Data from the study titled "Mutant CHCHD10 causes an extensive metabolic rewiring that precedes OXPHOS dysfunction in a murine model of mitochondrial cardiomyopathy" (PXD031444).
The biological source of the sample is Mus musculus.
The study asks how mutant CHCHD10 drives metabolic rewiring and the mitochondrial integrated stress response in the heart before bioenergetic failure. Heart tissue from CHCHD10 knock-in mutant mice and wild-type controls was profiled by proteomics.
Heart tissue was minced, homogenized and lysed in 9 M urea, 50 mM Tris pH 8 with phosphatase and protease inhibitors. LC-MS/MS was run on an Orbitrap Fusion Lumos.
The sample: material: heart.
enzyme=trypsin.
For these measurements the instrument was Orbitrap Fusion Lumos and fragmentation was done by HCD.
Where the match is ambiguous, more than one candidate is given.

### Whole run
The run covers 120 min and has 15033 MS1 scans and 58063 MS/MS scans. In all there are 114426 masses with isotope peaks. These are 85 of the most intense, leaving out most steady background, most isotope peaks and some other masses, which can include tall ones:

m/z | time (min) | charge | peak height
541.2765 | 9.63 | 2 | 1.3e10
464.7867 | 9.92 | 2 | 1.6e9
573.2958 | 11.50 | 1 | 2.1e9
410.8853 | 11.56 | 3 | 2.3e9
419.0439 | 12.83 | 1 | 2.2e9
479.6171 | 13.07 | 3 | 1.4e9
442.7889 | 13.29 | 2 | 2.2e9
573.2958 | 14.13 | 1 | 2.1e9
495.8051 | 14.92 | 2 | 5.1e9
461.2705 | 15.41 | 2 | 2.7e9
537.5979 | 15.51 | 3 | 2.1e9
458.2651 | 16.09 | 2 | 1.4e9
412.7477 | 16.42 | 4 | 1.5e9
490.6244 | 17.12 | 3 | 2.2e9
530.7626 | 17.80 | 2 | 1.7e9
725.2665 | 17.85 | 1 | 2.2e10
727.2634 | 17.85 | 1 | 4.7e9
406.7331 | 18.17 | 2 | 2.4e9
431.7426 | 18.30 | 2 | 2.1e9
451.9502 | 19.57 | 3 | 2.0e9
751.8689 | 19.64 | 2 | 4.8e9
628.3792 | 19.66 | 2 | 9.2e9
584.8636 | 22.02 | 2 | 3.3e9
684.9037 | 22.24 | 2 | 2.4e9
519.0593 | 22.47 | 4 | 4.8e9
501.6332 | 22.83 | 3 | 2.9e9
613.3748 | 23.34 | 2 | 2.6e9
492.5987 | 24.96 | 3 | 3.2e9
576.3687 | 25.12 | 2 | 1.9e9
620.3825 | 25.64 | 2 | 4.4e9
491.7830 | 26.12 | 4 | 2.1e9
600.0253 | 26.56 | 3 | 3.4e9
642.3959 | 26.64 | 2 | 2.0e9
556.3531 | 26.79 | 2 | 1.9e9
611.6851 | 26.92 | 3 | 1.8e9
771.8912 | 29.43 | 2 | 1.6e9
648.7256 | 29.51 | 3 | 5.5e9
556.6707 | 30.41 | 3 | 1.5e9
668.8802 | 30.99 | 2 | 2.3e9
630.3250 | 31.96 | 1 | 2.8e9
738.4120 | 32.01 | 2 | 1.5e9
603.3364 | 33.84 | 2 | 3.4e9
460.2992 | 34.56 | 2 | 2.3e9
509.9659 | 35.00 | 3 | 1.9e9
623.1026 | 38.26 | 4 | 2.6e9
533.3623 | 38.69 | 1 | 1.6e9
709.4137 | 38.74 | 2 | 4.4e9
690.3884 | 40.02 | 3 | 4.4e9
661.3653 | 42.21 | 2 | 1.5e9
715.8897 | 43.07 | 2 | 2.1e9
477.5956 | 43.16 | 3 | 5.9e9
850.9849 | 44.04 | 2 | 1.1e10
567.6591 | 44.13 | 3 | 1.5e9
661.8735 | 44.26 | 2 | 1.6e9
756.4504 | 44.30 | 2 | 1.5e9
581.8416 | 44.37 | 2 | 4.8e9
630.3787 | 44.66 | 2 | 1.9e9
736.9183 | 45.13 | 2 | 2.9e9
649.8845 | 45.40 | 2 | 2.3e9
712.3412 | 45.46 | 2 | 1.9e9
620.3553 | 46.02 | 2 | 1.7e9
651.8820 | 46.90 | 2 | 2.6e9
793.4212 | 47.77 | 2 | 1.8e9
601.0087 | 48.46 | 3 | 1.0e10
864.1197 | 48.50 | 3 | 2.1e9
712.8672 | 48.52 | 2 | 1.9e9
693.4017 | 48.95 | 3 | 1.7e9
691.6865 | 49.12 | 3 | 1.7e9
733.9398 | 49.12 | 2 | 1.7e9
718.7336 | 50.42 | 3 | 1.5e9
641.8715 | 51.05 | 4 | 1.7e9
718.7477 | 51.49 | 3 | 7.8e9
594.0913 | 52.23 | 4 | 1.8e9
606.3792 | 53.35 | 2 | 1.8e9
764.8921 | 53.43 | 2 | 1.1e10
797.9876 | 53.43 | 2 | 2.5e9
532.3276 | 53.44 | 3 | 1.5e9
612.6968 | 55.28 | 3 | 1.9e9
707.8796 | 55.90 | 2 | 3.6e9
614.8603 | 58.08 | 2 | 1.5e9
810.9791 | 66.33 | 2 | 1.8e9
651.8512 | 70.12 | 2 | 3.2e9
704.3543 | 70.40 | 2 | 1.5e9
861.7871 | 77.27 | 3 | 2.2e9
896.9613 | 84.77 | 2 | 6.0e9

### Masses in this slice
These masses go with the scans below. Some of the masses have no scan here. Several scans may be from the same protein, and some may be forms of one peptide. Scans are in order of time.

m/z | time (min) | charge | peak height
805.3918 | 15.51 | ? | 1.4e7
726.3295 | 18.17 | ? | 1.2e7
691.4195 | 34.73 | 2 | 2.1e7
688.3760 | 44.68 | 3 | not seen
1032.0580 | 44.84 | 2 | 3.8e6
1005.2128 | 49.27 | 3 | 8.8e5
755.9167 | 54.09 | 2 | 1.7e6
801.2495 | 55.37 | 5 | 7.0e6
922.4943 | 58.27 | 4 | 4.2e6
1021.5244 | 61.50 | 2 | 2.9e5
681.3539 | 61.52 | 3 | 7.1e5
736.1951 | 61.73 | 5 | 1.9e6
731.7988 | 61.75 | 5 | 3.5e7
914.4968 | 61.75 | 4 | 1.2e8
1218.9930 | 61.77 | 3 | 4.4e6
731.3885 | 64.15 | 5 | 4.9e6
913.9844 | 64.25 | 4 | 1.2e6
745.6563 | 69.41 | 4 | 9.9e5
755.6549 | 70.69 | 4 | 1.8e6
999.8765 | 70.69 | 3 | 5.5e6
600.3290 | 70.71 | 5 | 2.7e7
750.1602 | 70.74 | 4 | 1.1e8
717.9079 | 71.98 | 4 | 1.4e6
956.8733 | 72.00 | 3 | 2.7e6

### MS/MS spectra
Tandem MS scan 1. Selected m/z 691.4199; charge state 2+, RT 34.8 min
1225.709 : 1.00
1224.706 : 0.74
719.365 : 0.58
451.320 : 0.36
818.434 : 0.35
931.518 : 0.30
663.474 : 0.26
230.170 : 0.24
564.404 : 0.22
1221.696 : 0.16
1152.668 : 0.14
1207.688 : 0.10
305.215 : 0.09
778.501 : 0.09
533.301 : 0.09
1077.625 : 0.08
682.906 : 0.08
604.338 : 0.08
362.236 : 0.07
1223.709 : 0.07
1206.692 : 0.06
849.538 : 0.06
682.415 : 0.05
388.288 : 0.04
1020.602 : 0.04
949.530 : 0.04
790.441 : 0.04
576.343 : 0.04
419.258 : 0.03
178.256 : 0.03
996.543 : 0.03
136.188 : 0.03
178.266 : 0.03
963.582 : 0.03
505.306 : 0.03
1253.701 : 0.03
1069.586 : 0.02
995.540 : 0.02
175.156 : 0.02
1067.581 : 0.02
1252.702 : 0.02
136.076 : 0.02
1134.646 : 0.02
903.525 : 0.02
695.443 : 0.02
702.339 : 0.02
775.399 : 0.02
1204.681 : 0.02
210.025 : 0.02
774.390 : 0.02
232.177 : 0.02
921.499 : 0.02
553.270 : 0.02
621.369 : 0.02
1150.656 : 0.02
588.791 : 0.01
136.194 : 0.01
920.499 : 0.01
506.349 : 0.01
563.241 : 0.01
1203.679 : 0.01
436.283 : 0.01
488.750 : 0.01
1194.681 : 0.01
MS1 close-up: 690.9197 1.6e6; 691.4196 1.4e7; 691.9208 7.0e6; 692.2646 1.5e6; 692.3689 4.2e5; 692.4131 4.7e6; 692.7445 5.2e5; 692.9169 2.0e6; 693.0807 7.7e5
Marked peaks: 451.32: y1+ +K(tmtpro), 564.40: y2+ +L, 663.47: y3+ +V, 778.50: y4+ +D, 849.54: y5+ +A, 963.58: y6+ +N, 1020.60: y7+ +G, 362.24: b1+ +(tmtpro)-G, 419.26: b2+ +G, 533.30: b3+ +N, 604.34: b4+ +A, 719.37: b5+ +D, 818.43: b6+ +V, 931.52: b7+ +L, 702.34: b5-NH3+, 505.31: a3+, 576.34: a4+, 790.44: a6+, 903.53: a7+, 682.42: precursor-H2O++, 682.91: precursor-NH3++, 305.22: intact tag
Interpretation: (tmtpro)-GGNADVLK(tmtpro)
Estimated probability: 99%
Source protein: Ankyrin repeat domain-containing protein 1 (Ankrd1, Q9CR42)

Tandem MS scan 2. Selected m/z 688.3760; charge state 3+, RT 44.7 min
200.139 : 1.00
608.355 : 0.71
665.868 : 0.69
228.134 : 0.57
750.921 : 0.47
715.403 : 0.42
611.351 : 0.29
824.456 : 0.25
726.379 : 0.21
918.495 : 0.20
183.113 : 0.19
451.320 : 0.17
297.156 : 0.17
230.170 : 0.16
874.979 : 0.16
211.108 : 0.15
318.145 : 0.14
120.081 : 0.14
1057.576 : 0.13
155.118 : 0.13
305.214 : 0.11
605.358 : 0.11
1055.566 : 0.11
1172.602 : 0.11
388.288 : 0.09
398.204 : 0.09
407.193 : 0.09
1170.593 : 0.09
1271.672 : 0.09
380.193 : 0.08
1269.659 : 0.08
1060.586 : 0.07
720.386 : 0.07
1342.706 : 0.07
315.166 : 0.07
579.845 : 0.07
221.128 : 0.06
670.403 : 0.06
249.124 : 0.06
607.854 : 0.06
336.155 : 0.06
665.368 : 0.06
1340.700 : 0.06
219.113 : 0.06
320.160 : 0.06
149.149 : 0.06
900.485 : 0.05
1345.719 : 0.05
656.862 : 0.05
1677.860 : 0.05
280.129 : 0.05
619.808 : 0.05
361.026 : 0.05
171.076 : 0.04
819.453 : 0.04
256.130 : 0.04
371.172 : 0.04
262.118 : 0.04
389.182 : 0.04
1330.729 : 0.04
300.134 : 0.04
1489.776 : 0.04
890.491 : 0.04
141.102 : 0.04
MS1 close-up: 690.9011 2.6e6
Marked peaks: 451.32: y1+ +K(tmtpro), 611.35: y2+ +C(cam), 726.38: y3+ +D, 579.85: y4++ +K(tmtpro), 608.36: y5++ +G, 1330.73: y6+ +D, 665.87: y6++, 715.40: y7++ +V, 750.92: y8++ +A, 824.46: y9++ +F, 874.98: y10++ +T, 918.50: y11++ +S, 228.13: b2+ +NL, 315.17: b3+ +S, 656.86: y6-H2O++, 211.11: b2-NH3+, 297.16: b3-H2O+, 398.20: b4-H2O+, 200.14: a2+, 219.11: int FA, 221.13: int TF-CO, 249.12: int TF, 318.15: int STF-H2O, 320.16: int TFA, 336.16: int STF, 407.19: int STFA, 605.36: int DGK(tmtpro), 720.39: int DGK(tmtpro)D, 120.08: immonium F, 305.21: intact tag
Interpretation: NLSTFAVDGK(tmtpro)DC(cam)K(tmtpro)
Estimated probability: 99%
Source protein: Glutamine amidotransferase-like class 1 domain-containing protein 3, mitochondrial (Gatd3, Q9D172)

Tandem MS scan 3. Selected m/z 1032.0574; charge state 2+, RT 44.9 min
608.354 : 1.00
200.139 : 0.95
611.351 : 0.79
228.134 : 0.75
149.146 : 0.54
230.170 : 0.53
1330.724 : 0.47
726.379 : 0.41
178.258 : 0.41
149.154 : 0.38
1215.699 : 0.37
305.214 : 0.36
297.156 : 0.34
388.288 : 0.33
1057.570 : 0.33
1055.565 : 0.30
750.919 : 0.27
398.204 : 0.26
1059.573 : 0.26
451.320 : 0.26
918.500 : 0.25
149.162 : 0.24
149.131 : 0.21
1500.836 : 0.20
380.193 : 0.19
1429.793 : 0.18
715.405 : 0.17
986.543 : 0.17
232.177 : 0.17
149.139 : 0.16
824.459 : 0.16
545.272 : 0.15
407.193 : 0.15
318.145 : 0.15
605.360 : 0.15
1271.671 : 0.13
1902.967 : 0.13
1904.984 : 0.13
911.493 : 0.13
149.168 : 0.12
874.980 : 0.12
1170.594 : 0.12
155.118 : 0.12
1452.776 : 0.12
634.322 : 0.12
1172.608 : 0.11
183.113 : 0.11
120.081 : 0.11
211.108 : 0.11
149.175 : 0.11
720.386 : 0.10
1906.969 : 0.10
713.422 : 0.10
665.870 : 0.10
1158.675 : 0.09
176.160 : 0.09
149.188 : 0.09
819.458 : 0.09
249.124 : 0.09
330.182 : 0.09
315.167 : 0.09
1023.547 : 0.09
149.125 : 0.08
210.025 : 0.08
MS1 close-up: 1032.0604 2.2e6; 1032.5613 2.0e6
Same neutral mass as scan 2, at another charge and at about the same time. Shared peaks include that scan's y3+, y6+, y6++, y7++, y8++, y9++, y10++ and y11++.
Marked peaks: 451.32: y1+ +K(tmtpro), 611.35: y2+ +C(cam), 726.38: y3+ +D, 1158.68: y4+ +K(tmtpro), 1215.70: y5+ +G, 1330.72: y6+ +D, 665.87: y6++, 1429.79: y7+ +V, 715.41: y7++, 1500.84: y8+ +A, 750.92: y8++, 824.46: y9++ +F, 874.98: y10++ +T, 918.50: y11++ +S, 228.13: b2+ +NL, 315.17: b3+ +S, 634.32: b6+ +TFA, 1452.78: b11+, 211.11: b2-NH3+, 297.16: b3-H2O+, 398.20: b4-H2O+, 545.27: b5-H2O+, 200.14: a2+, 1023.55: precursor-NH3++, 249.12: int TF, 407.19: int STFA, 605.36: int DGK(tmtpro), 720.39: int DGK(tmtpro)D, 120.08: immonium F, 305.21: intact tag
Interpretation: NLSTFAVDGK(tmtpro)DC(cam)K(tmtpro)
Estimated probability: 99%
Source protein: Glutamine amidotransferase-like class 1 domain-containing protein 3, mitochondrial (Gatd3, Q9D172)

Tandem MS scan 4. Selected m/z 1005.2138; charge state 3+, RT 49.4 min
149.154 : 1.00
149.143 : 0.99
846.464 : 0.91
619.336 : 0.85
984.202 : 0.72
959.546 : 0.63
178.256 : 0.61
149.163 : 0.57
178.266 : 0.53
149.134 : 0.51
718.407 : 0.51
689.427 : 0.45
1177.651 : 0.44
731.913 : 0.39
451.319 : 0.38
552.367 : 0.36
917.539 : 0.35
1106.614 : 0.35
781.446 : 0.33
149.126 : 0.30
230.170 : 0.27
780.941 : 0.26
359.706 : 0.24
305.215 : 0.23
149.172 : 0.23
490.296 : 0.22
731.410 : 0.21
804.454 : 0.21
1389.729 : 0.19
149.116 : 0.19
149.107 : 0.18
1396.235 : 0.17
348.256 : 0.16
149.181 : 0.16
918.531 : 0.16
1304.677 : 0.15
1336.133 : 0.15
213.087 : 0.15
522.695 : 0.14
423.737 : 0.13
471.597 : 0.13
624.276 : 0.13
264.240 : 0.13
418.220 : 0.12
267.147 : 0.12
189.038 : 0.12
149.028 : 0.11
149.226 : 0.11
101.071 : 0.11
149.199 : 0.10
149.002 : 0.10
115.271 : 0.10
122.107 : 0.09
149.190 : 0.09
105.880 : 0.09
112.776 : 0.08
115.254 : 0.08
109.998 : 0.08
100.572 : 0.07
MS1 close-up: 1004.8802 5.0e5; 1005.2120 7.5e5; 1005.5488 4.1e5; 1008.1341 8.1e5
Marked peaks: 451.32: y1+ +K(tmtpro), 552.37: y2+ +T, 689.43: y3+ +H, 804.45: y4+ +D, 917.54: y5+ +I, 490.30: b3+ +(tmtpro)-GGA, 619.34: b4+ +E, 718.41: b5+ +V, 846.46: b6+ +Q, 959.55: b7+ +I, 1106.61: b8+ +F, 1177.65: b9+ +A, 1389.73: b11+ +PD, 101.07: immonium Q, 305.22: intact tag
Interpretation: (tmtpro)-GGAEVQIFAPDVPQM(ox)HVIDHTK(tmtpro)
Estimated probability: 90%
Source protein: Glutamine amidotransferase-like class 1 domain-containing protein 3, mitochondrial (Gatd3, Q9D172)

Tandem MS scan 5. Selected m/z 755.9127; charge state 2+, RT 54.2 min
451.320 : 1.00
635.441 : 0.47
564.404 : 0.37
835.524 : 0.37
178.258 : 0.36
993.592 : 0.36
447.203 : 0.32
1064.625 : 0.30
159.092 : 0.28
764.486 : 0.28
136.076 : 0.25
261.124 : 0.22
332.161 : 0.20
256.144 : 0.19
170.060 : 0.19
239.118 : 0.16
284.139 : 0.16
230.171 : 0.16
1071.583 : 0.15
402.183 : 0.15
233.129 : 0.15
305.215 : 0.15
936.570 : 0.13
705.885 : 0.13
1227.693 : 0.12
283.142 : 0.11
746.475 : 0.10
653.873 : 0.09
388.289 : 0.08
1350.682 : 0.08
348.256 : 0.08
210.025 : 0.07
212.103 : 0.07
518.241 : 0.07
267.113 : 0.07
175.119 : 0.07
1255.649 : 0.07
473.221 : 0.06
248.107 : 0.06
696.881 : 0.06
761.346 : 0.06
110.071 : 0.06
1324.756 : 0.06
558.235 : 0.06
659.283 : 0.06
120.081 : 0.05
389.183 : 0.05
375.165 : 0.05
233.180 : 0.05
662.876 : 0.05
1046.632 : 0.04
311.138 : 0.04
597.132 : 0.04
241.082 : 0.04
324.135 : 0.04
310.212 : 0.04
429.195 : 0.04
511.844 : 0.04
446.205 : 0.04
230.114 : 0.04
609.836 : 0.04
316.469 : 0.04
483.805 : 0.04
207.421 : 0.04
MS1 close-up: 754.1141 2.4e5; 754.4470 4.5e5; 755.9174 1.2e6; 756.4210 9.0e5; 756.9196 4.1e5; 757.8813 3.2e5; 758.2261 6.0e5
Marked peaks: 451.32: y1+ +K(tmtpro), 564.40: y2+ +I, 635.44: y3+ +A, 764.49: y4+ +E, 835.52: y5+ +A, 936.57: y6+ +T, 993.59: y7+ +G, 1064.63: y8+ +A, 1227.69: y9+ +Y, 1324.76: y10+ +P, 662.88: y10++, 284.14: b2+ +WP, 447.20: b3+ +Y, 518.24: b4+ +A, 746.48: y4-H2O+, 653.87: y10-H2O++, 429.20: b3-H2O+, 256.14: a2+, 212.10: int AGT-H2O, 230.11: int AGT, 233.13: int PY-CO, 261.12: int PY, 332.16: int PYA, 389.18: int PYAG, 136.08: immonium Y, 159.09: immonium W, 305.22: intact tag
Interpretation: WPYAGTAEAIK(tmtpro)
Estimated probability: 99%
Source protein: Glutamine amidotransferase-like class 1 domain-containing protein 3, mitochondrial (Gatd3, Q9D172)

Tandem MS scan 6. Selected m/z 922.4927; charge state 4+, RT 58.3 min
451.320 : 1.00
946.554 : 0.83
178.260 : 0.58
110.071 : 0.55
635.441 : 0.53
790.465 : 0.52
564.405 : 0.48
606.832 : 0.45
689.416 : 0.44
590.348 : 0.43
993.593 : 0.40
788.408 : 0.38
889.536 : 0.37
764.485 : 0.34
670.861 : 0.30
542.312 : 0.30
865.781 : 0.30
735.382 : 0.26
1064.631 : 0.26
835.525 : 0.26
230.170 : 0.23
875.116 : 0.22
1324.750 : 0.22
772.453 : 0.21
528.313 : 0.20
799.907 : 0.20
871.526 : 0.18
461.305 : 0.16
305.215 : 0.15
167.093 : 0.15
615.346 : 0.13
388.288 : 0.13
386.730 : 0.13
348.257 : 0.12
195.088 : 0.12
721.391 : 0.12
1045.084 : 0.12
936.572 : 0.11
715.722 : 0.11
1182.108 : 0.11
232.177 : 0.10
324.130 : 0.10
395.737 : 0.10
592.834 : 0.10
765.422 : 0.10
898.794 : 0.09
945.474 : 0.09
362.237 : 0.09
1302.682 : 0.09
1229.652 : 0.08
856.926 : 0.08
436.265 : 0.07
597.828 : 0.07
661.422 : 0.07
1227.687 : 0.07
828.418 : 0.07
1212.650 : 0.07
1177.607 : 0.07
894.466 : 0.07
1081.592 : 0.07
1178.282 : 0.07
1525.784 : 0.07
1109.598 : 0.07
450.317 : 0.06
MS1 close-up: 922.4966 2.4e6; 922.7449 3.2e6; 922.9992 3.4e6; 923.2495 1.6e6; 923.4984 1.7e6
Compared with scan 5, this peptide measures about 2176.13 Da heavier. The peaks in common include scan 5's y3+, y4+, y5+, y6+, y7+, y8+, y9+ and y10+.
Marked peaks: 451.32: y1+ +K(tmtpro), 564.41: y2+ +I, 635.44: y3+ +A, 764.49: y4+ +E, 835.53: y5+ +A, 936.57: y6+ +T, 993.59: y7+ +G, 1064.63: y8+ +A, 1227.69: y9+ +Y, 1324.75: y10+ +P, 1045.08: y14++, 1109.60: y15++ +E, 1302.68: y18++ +EQE, 362.24: b1+ +(tmtpro)-G, 461.31: b2+ +V, 590.35: b3+ +E, 689.42: b4+ +V, 790.47: b5+ +T, 889.54: b6+ +V, 946.55: b7+ +G, 542.31: b8++ +H, 1212.65: b9+ +E, 606.83: b9++, 670.86: b10++ +Q, 735.38: b11++ +E, 799.91: b12++ +E, 828.42: b13++ +G, 856.93: b14++ +G, 715.72: b15+++ +K(tmtpro), 1182.11: b16++ +W(diox), 788.41: b16+++, 875.12: b18+++ +PY, 898.79: b19+++ +A, 1525.78: y11-NH3+, 1229.65: y17-NH3++, 772.45: b5-H2O+, 871.53: b6-H2O+, 597.83: b9-H2O++, 661.42: a4+, 167.09: int GH-CO, 195.09: int GH, 324.13: int GHE, 765.42: int GGK(tmtpro)W(diox), 110.07: immonium H, 305.22: intact tag
Interpretation: (tmtpro)-GVEVTVGHEQEEGGK(tmtpro)W(diox)PYAGTAEAIK(tmtpro)
Estimated probability: 90%
Source protein: Glutamine amidotransferase-like class 1 domain-containing protein 3, mitochondrial (Gatd3, Q9D172)

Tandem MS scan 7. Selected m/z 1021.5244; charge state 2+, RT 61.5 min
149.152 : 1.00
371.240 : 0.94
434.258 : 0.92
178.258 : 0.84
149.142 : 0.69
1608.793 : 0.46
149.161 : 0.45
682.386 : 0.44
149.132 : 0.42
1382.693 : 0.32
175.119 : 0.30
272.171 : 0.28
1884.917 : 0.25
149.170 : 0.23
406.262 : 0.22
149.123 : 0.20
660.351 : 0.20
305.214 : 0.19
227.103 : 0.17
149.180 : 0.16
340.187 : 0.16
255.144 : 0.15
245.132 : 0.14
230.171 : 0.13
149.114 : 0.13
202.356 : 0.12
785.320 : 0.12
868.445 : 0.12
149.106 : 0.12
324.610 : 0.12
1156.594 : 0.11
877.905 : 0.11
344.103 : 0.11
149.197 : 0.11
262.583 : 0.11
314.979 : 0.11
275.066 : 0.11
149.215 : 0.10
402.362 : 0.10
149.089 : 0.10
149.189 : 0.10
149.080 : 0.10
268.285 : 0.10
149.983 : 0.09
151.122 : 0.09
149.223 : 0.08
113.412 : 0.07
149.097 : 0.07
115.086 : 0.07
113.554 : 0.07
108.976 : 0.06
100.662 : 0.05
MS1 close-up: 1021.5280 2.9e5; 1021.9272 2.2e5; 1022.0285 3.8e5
Marked peaks: 175.12: y1+ +R, 272.17: y2+ +P, 371.24: y3+ +V, 682.39: y6+ +PVD, 1156.59: y10+, 1382.69: y12+ +PE, 1608.79: y14+ +PE, 434.26: b1+ +(tmtpro)-E, 660.35: b3+ +PE, 255.14: y2-NH3+, 406.26: a1+, 340.19: int PEI, 305.21: intact tag
Interpretation: (tmtpro)-EPEPEIMTEPVDVPR
Estimated probability: 99%
Source protein: Ankyrin repeat domain-containing protein 1 (Ankrd1, Q9CR42)

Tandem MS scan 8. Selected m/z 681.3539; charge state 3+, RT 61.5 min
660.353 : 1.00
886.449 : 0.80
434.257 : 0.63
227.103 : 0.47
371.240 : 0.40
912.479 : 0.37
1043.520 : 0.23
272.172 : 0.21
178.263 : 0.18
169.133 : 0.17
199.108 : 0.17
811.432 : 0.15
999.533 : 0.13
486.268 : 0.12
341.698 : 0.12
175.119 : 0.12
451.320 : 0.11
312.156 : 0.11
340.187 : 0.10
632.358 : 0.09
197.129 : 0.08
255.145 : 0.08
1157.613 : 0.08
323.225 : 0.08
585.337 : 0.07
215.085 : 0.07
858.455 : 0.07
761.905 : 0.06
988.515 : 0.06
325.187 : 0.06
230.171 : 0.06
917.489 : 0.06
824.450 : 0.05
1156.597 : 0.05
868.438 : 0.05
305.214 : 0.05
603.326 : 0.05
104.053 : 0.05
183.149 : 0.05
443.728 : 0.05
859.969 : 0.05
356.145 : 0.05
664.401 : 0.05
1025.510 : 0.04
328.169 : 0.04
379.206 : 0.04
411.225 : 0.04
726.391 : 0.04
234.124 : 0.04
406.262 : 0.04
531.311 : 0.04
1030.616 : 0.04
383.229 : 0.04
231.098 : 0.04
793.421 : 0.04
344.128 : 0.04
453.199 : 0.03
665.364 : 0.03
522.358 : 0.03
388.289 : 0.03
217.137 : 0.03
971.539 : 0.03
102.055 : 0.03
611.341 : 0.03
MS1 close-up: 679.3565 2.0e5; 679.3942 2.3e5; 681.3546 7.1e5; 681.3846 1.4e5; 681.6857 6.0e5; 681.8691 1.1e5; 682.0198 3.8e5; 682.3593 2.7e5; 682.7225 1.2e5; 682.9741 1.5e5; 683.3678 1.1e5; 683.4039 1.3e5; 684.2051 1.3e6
Same neutral mass as scan 7, in a different charge state and at about the same time. The peaks in common include scan 7's b1+, b3+, y1+, y2+, y3+ and y10+.
Marked peaks: 175.12: y1+ +R, 272.17: y2+ +P, 371.24: y3+ +V, 486.27: y4+ +D, 585.34: y5+ +V, 341.70: y6++ +P, 811.43: y7+ +E, 912.48: y8+ +T, 1043.52: y9+ +M, 1156.60: y10+ +I, 434.26: b1+ +(tmtpro)-E, 531.31: b2+ +P, 660.35: b3+ +E, 886.45: b5+ +PE, 999.53: b6+ +I, 255.15: y2-NH3+, 665.36: y6-NH3+, 793.42: y7-H2O+, 1025.51: y9-H2O+, 868.44: b5-H2O+, 406.26: a1+, 632.36: a3+, 858.46: a5+, 971.54: a6+, 169.13: int PV-CO, 197.13: int PV, 199.11: int PE-CO, 227.10: int PE, 231.10: int TE, 312.16: int PVD, 340.19: int PEI, 356.15: int EPE, 411.23: int PVDV, 453.20: int PEPE, 102.06: immonium E, 104.05: immonium M, 305.21: intact tag
Interpretation: (tmtpro)-EPEPEIMTEPVDVPR
Estimated probability: 99%
Source protein: Ankyrin repeat domain-containing protein 1 (Ankrd1, Q9CR42)

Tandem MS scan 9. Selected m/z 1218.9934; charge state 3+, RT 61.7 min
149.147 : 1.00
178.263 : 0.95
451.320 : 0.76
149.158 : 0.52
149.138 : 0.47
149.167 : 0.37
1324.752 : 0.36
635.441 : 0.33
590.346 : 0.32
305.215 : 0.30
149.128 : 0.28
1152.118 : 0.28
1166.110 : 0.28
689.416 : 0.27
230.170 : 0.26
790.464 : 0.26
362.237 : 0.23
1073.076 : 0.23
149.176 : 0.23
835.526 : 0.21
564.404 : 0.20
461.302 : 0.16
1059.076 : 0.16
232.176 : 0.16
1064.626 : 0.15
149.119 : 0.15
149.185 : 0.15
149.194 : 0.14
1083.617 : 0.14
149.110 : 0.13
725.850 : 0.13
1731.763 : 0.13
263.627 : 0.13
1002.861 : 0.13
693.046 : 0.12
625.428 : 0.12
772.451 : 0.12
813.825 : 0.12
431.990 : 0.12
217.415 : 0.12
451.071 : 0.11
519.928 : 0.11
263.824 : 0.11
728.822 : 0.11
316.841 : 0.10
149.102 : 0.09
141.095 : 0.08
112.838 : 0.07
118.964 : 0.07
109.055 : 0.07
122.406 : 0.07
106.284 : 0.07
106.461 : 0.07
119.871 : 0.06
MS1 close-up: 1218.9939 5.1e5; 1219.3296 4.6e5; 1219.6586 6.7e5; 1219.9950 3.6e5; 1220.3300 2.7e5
Against scan 6, this peptide measures about 31.98 Da lighter. The peaks in common include that scan's b4+, b5+, y1+, y2+, y3+, y5+, y8+ and y10+. Moved by the same mass, divided by the ion's charge: scan 6's b16++ to 1166.11.
Marked peaks: 451.32: y1+ +K(tmtpro), 564.40: y2+ +I, 635.44: y3+ +A, 835.53: y5+ +AE, 1064.63: y8+ +AGT, 1324.75: y10+ +PY, 362.24: b1+ +(tmtpro)-G, 461.30: b2+ +V, 590.35: b3+ +E, 689.42: b4+ +V, 790.46: b5+ +T, 1083.62: b8+ +VGH, 1073.08: b15++, 1166.11: b16++ +W, 772.45: b5-H2O+, 305.22: intact tag
Interpretation: (tmtpro)-GVEVTVGHEQEEGGK(tmtpro)WPYAGTAEAIK(tmtpro)
Estimated probability: 99%
Source protein: Glutamine amidotransferase-like class 1 domain-containing protein 3, mitochondrial (Gatd3, Q9D172)

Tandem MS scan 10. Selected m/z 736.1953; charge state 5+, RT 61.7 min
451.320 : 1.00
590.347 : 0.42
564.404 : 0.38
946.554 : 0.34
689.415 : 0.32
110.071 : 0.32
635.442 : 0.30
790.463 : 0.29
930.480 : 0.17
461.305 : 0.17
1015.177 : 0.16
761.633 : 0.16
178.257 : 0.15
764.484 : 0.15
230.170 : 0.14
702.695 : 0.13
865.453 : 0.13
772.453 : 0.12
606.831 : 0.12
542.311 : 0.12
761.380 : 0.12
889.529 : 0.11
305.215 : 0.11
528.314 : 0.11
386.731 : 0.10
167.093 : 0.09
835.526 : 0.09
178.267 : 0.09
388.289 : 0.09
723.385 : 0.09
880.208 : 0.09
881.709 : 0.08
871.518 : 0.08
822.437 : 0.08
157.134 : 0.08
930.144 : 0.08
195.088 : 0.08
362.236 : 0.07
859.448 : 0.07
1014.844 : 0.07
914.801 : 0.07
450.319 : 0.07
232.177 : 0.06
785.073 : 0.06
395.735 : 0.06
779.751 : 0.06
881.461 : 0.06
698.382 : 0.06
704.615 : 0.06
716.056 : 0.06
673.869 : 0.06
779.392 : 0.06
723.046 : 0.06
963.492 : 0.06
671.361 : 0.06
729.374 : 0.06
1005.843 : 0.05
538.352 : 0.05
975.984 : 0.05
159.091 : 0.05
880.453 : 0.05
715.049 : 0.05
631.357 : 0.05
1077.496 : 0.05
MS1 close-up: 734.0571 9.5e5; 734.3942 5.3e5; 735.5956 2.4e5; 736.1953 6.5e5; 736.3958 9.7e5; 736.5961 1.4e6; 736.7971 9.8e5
Against scan 9, the neutral mass is about 21.98 Da heavier. The peaks in common include that scan's b2+, b3+, b4+, b5+, y1+, y2+, y3+ and y5+.
Marked peaks: 451.32: y1+ +K(tmtpro), 564.40: y2+ +I, 635.44: y3+ +A, 764.48: y4+ +E, 835.53: y5+ +A, 779.75: y16+++, 822.44: y17+++ +Q, 865.45: y18+++ +E, 930.14: y20+++ +GH, 362.24: b1+ +(tmtpro)-G, 461.31: b2+ +V, 590.35: b3+ +E, 689.42: b4+ +V, 790.46: b5+ +T, 889.53: b6+ +V, 946.55: b7+ +G, 542.31: b8++ +H, 606.83: b9++ +E, 723.05: b15+++, 785.07: b16+++ +W, 1014.84: b23+++, 772.45: b5-H2O+, 871.52: b6-H2O+, 167.09: int GH-CO, 195.09: int GH, 110.07: immonium H, 159.09: immonium W, 305.22: intact tag, 723.39: b15+++ M+1, 930.48: y20+++ M+1, 1015.18: b23+++ M+1
Interpretation: (tmtpro)-GVEVTVGHEQEEGGK(tmtpro)WPYAGTAEAIK(tmtpro), carrying a sodium ion in place of a proton (+21.982 Da) at an undetermined site
Estimated probability: 90%
Source protein: Glutamine amidotransferase-like class 1 domain-containing protein 3, mitochondrial (Gatd3, Q9D172)

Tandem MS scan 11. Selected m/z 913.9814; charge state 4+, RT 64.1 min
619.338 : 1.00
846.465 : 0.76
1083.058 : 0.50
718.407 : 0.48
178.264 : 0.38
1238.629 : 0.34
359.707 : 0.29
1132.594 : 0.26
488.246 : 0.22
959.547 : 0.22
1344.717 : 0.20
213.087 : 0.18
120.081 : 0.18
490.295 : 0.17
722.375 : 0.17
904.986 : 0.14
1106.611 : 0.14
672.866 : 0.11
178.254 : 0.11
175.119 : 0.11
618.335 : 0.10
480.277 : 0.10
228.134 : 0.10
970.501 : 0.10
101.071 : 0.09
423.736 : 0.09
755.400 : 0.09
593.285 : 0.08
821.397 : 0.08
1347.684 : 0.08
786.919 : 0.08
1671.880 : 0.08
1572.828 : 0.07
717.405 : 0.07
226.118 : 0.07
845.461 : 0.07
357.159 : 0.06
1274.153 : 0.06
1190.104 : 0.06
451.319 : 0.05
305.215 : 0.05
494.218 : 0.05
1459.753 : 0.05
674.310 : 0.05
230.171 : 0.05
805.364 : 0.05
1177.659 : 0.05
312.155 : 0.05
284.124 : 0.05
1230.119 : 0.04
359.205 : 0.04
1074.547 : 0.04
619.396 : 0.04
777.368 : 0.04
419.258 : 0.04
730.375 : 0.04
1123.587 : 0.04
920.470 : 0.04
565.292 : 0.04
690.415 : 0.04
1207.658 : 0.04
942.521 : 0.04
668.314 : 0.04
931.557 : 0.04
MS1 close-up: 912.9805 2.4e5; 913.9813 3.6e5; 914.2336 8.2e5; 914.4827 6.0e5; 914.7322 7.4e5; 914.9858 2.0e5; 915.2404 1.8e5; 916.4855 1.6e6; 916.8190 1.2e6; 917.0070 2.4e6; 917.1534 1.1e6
Against scan 4, the neutral mass is about 639.28 Da heavier. Shared peaks include scan 4's b3+, b4+, b5+, b6+, b7+, b8+ and b9+.
Marked peaks: 175.12: y1+ +R, 488.25: y4+ +PSE, 674.31: y6+ +GE, 1207.66: y8+ +TK(tmtpro), 1344.72: y9+ +H, 672.87: y9++, 1459.75: y10+ +D, 730.38: y10++, 1572.83: y11+ +I, 786.92: y11++, 904.99: y13++ +HV, 970.50: y14++ +M, 1083.06: y16++ +PQ, 722.38: y16+++, 1132.59: y17++ +V, 755.40: y17+++, 1190.10: y18++ +D, 1238.63: y19++ +P, 1347.68: y21++ +FA, 419.26: b2+ +(tmtpro)-GG, 490.30: b3+ +A, 619.34: b4+ +E, 718.41: b5+ +V, 846.47: b6+ +Q, 959.55: b7+ +I, 1106.61: b8+ +F, 1177.66: b9+ +A, 1274.15: b21++, 1074.55: y16-NH3++, 1123.59: y17-H2O++, 1230.12: y19-NH3++, 942.52: b7-NH3+, 690.42: a5+, 931.56: a7+, 213.09: int PD, 226.12: int PQ, 228.13: int VQ, 284.12: int APD, 312.16: int PDV, 357.16: int PQM, 494.22: int PQMH, 593.29: int PQMHV, 101.07: immonium Q, 120.08: immonium F, 305.22: intact tag
Interpretation: (tmtpro)-GGAEVQIFAPDVPQMHVIDHTK(tmtpro)GEPSER
Estimated probability: 99%
Source protein: Glutamine amidotransferase-like class 1 domain-containing protein 3, mitochondrial (Gatd3, Q9D172)

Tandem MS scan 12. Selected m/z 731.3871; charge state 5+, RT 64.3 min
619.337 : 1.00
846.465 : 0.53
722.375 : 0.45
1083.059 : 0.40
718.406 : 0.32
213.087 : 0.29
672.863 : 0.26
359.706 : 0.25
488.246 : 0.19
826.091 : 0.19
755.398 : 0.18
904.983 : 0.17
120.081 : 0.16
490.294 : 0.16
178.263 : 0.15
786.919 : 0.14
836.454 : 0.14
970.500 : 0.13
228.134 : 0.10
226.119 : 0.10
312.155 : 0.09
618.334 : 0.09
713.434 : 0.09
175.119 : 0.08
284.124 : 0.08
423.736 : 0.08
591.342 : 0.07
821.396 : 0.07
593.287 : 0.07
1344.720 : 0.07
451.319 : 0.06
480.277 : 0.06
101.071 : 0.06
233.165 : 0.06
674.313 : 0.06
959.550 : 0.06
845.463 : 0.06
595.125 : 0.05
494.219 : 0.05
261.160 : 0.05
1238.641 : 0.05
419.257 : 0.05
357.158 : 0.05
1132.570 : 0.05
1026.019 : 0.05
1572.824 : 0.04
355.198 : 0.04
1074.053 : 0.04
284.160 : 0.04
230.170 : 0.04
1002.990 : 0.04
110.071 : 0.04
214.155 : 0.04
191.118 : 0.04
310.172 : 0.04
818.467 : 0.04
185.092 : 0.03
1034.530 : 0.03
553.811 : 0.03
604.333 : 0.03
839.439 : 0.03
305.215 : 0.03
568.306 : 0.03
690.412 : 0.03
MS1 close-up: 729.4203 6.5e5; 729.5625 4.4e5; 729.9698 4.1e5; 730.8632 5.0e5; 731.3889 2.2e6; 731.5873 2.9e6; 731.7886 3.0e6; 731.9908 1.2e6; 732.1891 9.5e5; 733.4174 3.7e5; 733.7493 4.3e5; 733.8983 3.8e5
Same neutral mass as scan 11, at another charge and at about the same time. The peaks in common include that scan's y11+, y11++, y13++, y14++, y16++, y16+++, y17+++ and y19++.
Marked peaks: 175.12: y1+ +R, 488.25: y4+ +PSE, 674.31: y6+ +GE, 553.81: y7++ +K(tmtpro), 604.33: y8++ +T, 1344.72: y9+ +H, 672.86: y9++, 1572.82: y11+ +ID, 786.92: y11++, 836.45: y12++ +V, 904.98: y13++ +H, 970.50: y14++ +M, 1034.53: y15++ +Q, 1083.06: y16++ +P, 722.38: y16+++, 755.40: y17+++ +V, 1238.64: y19++ +PD, 826.09: y19+++, 419.26: b2+ +(tmtpro)-GG, 490.29: b3+ +A, 619.34: b4+ +E, 718.41: b5+ +V, 846.47: b6+ +Q, 959.55: b7+ +I, 1026.02: y15-NH3++, 1074.05: y16-H2O++, 591.34: a4+, 690.41: a5+, 818.47: a6+, 185.09: int PS, 213.09: int PD, 226.12: int PQ, 228.13: int VQ, 233.17: int IF-CO, 261.16: int IF, 284.12: int APD, 312.16: int PDV, 357.16: int PQM, 494.22: int PQMH, 593.29: int PQMHV, 101.07: immonium Q, 110.07: immonium H, 120.08: immonium F, 305.22: intact tag
Interpretation: (tmtpro)-GGAEVQIFAPDVPQMHVIDHTK(tmtpro)GEPSER
Estimated probability: 99%
Source protein: Glutamine amidotransferase-like class 1 domain-containing protein 3, mitochondrial (Gatd3, Q9D172)

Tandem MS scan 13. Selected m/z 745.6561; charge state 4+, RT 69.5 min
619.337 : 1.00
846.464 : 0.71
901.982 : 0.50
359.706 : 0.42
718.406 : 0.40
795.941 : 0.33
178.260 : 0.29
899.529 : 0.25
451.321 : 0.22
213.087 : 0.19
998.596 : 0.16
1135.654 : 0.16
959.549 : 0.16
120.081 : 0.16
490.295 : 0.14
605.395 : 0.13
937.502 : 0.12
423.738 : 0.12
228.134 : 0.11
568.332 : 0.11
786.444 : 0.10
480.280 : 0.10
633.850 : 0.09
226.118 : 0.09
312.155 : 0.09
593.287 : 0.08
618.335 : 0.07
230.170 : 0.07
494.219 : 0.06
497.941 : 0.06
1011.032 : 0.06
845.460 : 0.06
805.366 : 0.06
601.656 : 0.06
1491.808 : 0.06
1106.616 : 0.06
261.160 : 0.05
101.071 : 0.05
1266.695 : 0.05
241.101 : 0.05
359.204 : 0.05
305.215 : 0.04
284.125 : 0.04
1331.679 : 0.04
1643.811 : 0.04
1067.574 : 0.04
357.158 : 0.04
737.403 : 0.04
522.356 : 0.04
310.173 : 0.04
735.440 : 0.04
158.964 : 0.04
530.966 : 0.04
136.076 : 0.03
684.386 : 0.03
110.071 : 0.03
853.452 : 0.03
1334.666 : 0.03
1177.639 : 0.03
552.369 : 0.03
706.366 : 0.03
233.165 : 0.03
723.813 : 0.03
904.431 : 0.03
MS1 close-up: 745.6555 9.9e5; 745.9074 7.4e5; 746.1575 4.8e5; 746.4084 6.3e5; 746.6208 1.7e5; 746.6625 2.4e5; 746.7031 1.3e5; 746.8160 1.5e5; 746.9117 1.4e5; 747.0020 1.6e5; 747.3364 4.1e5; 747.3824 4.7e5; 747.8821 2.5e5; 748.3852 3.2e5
Relative to scan 4, this peptide measures about 34.02 Da lighter. The peaks in common include that scan's b3+, b4+, b5+, b6+, b7+, b8+, y1+ and y2+.
Marked peaks: 451.32: y1+ +K(tmtpro), 552.37: y2+ +T, 786.44: y4+ +D(-h2o)H, 899.53: y5+ +I, 998.60: y6+ +V, 1135.65: y7+ +H, 568.33: y7++, 1266.70: y8+ +M, 633.85: y8++, 1491.81: y10+ +PQ, 497.94: y10+++, 795.94: y11++ +V, 530.97: y11+++, 853.45: y12++ +D, 901.98: y13++ +P, 601.66: y13+++, 937.50: y14++ +A, 1011.03: y15++ +F, 1067.57: y16++ +I, 490.30: b3+ +(tmtpro)-GGA, 619.34: b4+ +E, 718.41: b5+ +V, 846.46: b6+ +Q, 959.55: b7+ +I, 1106.62: b8+ +F, 737.40: y10-H2O++, 213.09: int PD, 226.12: int PQ, 228.13: int VQ, 233.17: int IF-CO, 261.16: int IF, 284.13: int APD, 312.16: int PDV, 357.16: int PQM, 494.22: int PQMH, 593.29: int PQMHV, 706.37: int PQMHVI, 101.07: immonium Q, 110.07: immonium H, 120.08: immonium F, 305.22: intact tag
Interpretation: (tmtpro)-GGAEVQIFAPDVPQMHVID(-h2o)HTK(tmtpro)
Estimated probability: 85%
Source protein: Glutamine amidotransferase-like class 1 domain-containing protein 3, mitochondrial (Gatd3, Q9D172)

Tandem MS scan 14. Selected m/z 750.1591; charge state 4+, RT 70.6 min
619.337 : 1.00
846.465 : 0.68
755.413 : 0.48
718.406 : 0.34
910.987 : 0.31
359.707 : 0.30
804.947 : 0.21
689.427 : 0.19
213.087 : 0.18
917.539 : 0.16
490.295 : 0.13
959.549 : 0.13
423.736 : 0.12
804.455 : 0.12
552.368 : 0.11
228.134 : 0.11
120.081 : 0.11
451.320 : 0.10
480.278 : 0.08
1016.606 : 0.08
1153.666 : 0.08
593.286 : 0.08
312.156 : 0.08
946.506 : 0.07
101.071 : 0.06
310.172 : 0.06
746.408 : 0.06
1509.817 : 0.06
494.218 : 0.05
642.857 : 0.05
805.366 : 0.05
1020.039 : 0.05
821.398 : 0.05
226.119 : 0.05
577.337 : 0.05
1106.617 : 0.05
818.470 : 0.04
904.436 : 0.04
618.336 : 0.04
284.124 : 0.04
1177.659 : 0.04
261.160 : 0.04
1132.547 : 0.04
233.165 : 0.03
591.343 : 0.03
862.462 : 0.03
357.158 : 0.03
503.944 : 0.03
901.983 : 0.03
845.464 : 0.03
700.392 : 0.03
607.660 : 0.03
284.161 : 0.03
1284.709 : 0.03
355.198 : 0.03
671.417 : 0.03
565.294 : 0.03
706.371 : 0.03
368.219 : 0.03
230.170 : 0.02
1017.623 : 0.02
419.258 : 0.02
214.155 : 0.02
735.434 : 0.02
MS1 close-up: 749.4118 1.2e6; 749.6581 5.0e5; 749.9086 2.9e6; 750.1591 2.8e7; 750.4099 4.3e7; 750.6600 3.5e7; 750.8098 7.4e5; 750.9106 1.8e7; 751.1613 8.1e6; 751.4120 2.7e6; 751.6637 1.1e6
Relative to scan 4, the neutral mass is about 16.01 Da lighter. Shared peaks include that scan's b7+, b8+, b9+, y1+, y2+, y3+, y4+ and y5+.
Marked peaks: 451.32: y1+ +K(tmtpro), 552.37: y2+ +T, 689.43: y3+ +H, 804.46: y4+ +D, 917.54: y5+ +I, 1016.61: y6+ +V, 1153.67: y7+ +H, 577.34: y7++, 1284.71: y8+ +M, 642.86: y8++, 1509.82: y10+ +PQ, 755.41: y10++, 503.94: y10+++, 804.95: y11++ +V, 862.46: y12++ +D, 910.99: y13++ +P, 607.66: y13+++, 946.51: y14++ +A, 1020.04: y15++ +F, 419.26: b2+ +(tmtpro)-GG, 490.30: b3+ +A, 619.34: b4+ +E, 718.41: b5+ +V, 846.47: b6+ +Q, 959.55: b7+ +I, 1106.62: b8+ +F, 1177.66: b9+ +A, 671.42: y3-H2O+, 746.41: y10-H2O++, 901.98: y13-H2O++, 700.39: b5-H2O+, 591.34: a4+, 818.47: a6+, 213.09: int PD, 226.12: int PQ, 228.13: int VQ, 233.17: int IF-CO, 261.16: int IF, 284.12: int APD, 312.16: int PDV, 357.16: int PQM, 494.22: int PQMH, 593.29: int PQMHV, 706.37: int PQMHVI, 101.07: immonium Q, 120.08: immonium F
Interpretation: (tmtpro)-GGAEVQIFAPDVPQMHVIDHTK(tmtpro)
Estimated probability: 99%
Source protein: Glutamine amidotransferase-like class 1 domain-containing protein 3, mitochondrial (Gatd3, Q9D172)

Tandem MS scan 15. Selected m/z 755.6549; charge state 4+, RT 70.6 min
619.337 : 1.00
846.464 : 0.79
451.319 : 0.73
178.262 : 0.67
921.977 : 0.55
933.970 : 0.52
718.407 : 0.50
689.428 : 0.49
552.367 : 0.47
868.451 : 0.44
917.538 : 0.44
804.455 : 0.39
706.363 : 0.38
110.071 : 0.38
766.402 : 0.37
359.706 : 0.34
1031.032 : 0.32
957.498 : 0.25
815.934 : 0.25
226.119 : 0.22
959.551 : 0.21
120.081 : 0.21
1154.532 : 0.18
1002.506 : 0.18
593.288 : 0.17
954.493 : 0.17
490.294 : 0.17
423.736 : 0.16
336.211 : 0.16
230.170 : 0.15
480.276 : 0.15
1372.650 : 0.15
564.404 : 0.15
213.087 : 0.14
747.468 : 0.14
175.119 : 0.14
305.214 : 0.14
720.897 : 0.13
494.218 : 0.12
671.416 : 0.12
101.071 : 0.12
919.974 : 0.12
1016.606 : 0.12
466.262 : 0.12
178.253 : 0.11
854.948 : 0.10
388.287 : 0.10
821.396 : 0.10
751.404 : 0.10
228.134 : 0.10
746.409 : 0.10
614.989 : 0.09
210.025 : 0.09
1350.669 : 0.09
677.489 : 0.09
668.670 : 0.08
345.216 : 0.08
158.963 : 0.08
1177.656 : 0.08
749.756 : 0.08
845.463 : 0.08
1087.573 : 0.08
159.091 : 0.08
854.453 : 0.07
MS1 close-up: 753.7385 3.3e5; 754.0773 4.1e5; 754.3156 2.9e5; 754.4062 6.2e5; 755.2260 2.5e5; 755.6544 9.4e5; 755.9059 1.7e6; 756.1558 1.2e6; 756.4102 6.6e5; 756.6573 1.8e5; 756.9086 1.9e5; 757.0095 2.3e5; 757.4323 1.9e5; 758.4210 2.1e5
Marked peaks: no assignments
Interpretation: no peptide assigned

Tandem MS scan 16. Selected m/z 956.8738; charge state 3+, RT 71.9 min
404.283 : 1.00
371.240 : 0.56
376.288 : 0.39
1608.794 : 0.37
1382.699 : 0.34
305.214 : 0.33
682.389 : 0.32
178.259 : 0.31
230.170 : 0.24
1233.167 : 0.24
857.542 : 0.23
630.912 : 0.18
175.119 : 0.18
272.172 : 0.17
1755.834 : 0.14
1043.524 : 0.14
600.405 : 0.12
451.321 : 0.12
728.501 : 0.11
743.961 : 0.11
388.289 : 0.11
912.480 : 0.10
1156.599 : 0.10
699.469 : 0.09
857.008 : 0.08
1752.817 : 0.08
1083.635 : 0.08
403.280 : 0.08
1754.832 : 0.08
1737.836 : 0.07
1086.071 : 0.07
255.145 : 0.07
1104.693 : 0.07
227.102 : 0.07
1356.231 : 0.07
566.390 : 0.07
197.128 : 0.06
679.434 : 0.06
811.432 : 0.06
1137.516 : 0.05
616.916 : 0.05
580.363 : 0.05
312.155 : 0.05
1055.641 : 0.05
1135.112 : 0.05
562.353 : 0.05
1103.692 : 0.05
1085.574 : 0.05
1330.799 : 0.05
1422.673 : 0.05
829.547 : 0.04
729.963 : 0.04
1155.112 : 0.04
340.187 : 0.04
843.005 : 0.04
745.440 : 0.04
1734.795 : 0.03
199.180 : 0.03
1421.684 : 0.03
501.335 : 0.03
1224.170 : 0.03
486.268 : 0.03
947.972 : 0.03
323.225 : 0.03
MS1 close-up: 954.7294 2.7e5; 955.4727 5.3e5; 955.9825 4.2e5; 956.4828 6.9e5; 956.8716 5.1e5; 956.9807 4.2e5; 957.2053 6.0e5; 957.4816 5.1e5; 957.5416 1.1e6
Against scan 8, the neutral mass is about 826.56 Da heavier. The peaks in common include scan 8's y1+, y2+, y3+, y4+, y7+, y8+, y9+ and y10+.
Marked peaks: 175.12: y1+ +R, 272.17: y2+ +P, 371.24: y3+ +V, 486.27: y4+ +D, 682.39: y6+ +PV, 811.43: y7+ +E, 912.48: y8+ +T, 1043.52: y9+ +M, 1156.60: y10+ +I, 1382.70: y12+ +PE, 1608.79: y14+ +PE, 1737.84: y15+ +E, 1085.57: y16++ +K(tmtpro), 1135.11: y17++ +V, 1233.17: y19++ +PV, 404.28: b1+ +(tmtpro)-V, 501.34: b2+ +P, 600.41: b3+ +V, 699.47: b4+ +V, 566.39: b5++ +K(tmtpro), 630.91: b6++ +E, 679.43: b7++ +P, 743.96: b8++ +E, 857.01: b10++ +PE, 255.15: y2-NH3+, 1224.17: y19-H2O++, 376.29: a1+, 197.13: int PV, 227.10: int EP, 312.16: int PVD, 340.19: int PEI, 562.35: int K(tmtpro)E, 728.50: int PVVK(tmtpro), 857.54: int PVVK(tmtpro)E, 305.21: intact tag, 1086.07: y16++ M+1
Interpretation: (tmtpro)-VPVVK(tmtpro)EPEPEIMTEPVDVPR
Estimated probability: 99%
Source protein: Ankyrin repeat domain-containing protein 1 (Ankrd1, Q9CR42)

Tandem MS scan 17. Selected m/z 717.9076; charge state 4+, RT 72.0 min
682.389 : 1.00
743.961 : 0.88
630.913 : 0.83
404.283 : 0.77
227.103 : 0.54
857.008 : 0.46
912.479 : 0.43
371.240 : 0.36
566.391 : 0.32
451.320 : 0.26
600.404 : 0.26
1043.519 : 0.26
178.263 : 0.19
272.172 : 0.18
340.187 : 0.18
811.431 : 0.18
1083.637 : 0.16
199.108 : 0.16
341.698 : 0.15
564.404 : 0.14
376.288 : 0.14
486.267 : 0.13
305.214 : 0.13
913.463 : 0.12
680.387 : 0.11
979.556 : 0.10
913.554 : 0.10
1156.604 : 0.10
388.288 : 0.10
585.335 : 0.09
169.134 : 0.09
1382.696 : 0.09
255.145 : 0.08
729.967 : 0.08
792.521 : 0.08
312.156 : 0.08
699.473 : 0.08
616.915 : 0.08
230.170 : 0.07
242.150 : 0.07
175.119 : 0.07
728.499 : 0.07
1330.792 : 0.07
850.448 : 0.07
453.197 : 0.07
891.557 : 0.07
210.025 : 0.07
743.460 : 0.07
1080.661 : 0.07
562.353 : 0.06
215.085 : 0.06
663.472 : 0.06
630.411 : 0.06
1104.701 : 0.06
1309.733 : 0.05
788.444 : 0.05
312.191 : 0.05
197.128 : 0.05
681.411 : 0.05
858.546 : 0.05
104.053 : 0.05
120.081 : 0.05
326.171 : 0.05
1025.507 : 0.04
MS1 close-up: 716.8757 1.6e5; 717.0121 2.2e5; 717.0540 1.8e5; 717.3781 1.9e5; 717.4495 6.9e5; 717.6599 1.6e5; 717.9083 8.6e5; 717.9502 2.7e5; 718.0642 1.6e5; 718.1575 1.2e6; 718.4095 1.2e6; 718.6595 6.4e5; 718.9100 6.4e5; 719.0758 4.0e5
Same neutral mass as scan 16, at another charge and at about the same time. Recurring here: that scan's y3+, y4+, y6+, y7+, y8+, y9+, y10+ and y12+.
Marked peaks: 175.12: y1+ +R, 272.17: y2+ +P, 371.24: y3+ +V, 486.27: y4+ +D, 585.34: y5+ +V, 682.39: y6+ +P, 341.70: y6++, 811.43: y7+ +E, 912.48: y8+ +T, 1043.52: y9+ +M, 1156.60: y10+ +I, 1382.70: y12+ +PE, 404.28: b1+ +(tmtpro)-V, 600.40: b3+ +PV, 699.47: b4+ +V, 566.39: b5++ +K(tmtpro), 630.91: b6++ +E, 743.96: b8++ +PE, 857.01: b10++ +PE, 913.55: b11++ +I, 255.15: y2-NH3+, 1025.51: y9-H2O+, 376.29: a1+, 169.13: int PV-CO, 197.13: int PV, 199.11: int EP-CO, 227.10: int EP, 312.16: int PVD, 326.17: int EPV, 340.19: int PEI, 453.20: int EPEP, 562.35: int K(tmtpro)E, 728.50: int PVVK(tmtpro), 788.44: int K(tmtpro)EPE, 104.05: immonium M, 305.21: intact tag
Interpretation: (tmtpro)-VPVVK(tmtpro)EPEPEIMTEPVDVPR
Estimated probability: 99%
Source protein: Ankyrin repeat domain-containing protein 1 (Ankrd1, Q9CR42)

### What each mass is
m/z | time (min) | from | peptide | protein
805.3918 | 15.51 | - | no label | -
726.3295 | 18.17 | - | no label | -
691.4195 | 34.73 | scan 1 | (tmtpro)-GGNADVLK(tmtpro) | Ankrd1
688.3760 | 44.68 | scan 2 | NLSTFAVDGK(tmtpro)DC(cam)K(tmtpro) | Gatd3
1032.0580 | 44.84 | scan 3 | NLSTFAVDGK(tmtpro)DC(cam)K(tmtpro) | Gatd3
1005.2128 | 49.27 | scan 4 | (tmtpro)-GGAEVQIFAPDVPQM(ox)HVIDHTK(tmtpro) | Gatd3
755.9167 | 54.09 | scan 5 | WPYAGTAEAIK(tmtpro) | Gatd3
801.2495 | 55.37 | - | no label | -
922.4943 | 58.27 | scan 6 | (tmtpro)-GVEVTVGHEQEEGGK(tmtpro)W(diox)PYAGTAEAIK(tmtpro) | Gatd3
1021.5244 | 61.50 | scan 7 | (tmtpro)-EPEPEIMTEPVDVPR | Ankrd1
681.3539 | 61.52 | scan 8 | (tmtpro)-EPEPEIMTEPVDVPR | Ankrd1
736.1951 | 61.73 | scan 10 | (tmtpro)-GVEVTVGHEQEEGGK(tmtpro)WPYAGTAEAIK(tmtpro), carrying a sodium ion in place of a proton (+21.982 Da) at an undetermined site | Gatd3
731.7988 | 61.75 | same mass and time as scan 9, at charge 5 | (tmtpro)-GVEVTVGHEQEEGGK(tmtpro)WPYAGTAEAIK(tmtpro) | Gatd3
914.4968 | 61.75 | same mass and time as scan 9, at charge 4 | (tmtpro)-GVEVTVGHEQEEGGK(tmtpro)WPYAGTAEAIK(tmtpro) | Gatd3
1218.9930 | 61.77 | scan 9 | (tmtpro)-GVEVTVGHEQEEGGK(tmtpro)WPYAGTAEAIK(tmtpro) | Gatd3
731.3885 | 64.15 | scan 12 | (tmtpro)-GGAEVQIFAPDVPQMHVIDHTK(tmtpro)GEPSER | Gatd3
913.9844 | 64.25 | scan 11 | (tmtpro)-GGAEVQIFAPDVPQMHVIDHTK(tmtpro)GEPSER | Gatd3
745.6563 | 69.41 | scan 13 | (tmtpro)-GGAEVQIFAPDVPQMHVID(-h2o)HTK(tmtpro) | Gatd3
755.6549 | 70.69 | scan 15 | no label | -
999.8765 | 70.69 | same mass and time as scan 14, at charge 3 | (tmtpro)-GGAEVQIFAPDVPQMHVIDHTK(tmtpro) | Gatd3
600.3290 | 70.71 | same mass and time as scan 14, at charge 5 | (tmtpro)-GGAEVQIFAPDVPQMHVIDHTK(tmtpro) | Gatd3
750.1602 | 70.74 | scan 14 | (tmtpro)-GGAEVQIFAPDVPQMHVIDHTK(tmtpro) | Gatd3
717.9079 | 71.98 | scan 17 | (tmtpro)-VPVVK(tmtpro)EPEPEIMTEPVDVPR | Ankrd1
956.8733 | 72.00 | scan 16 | (tmtpro)-VPVVK(tmtpro)EPEPEIMTEPVDVPR | Ankrd1

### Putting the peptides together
- Scans 1, 7, 8, 16 and 17: 3 peptides of Ankyrin repeat domain-containing protein 1 (Ankrd1, Q9CR42). These scans cover residues 104-123 and 196-203 of its 319 residues.
- Scans 2, 3, 4, 5, 6, 9, 10, 11, 12, 13 and 14: 5 peptides of Glutamine amidotransferase-like class 1 domain-containing protein 3, mitochondrial (Gatd3, Q9D172). These scans cover residues 71-98, 140-152 and 187-212 of its 266 residues.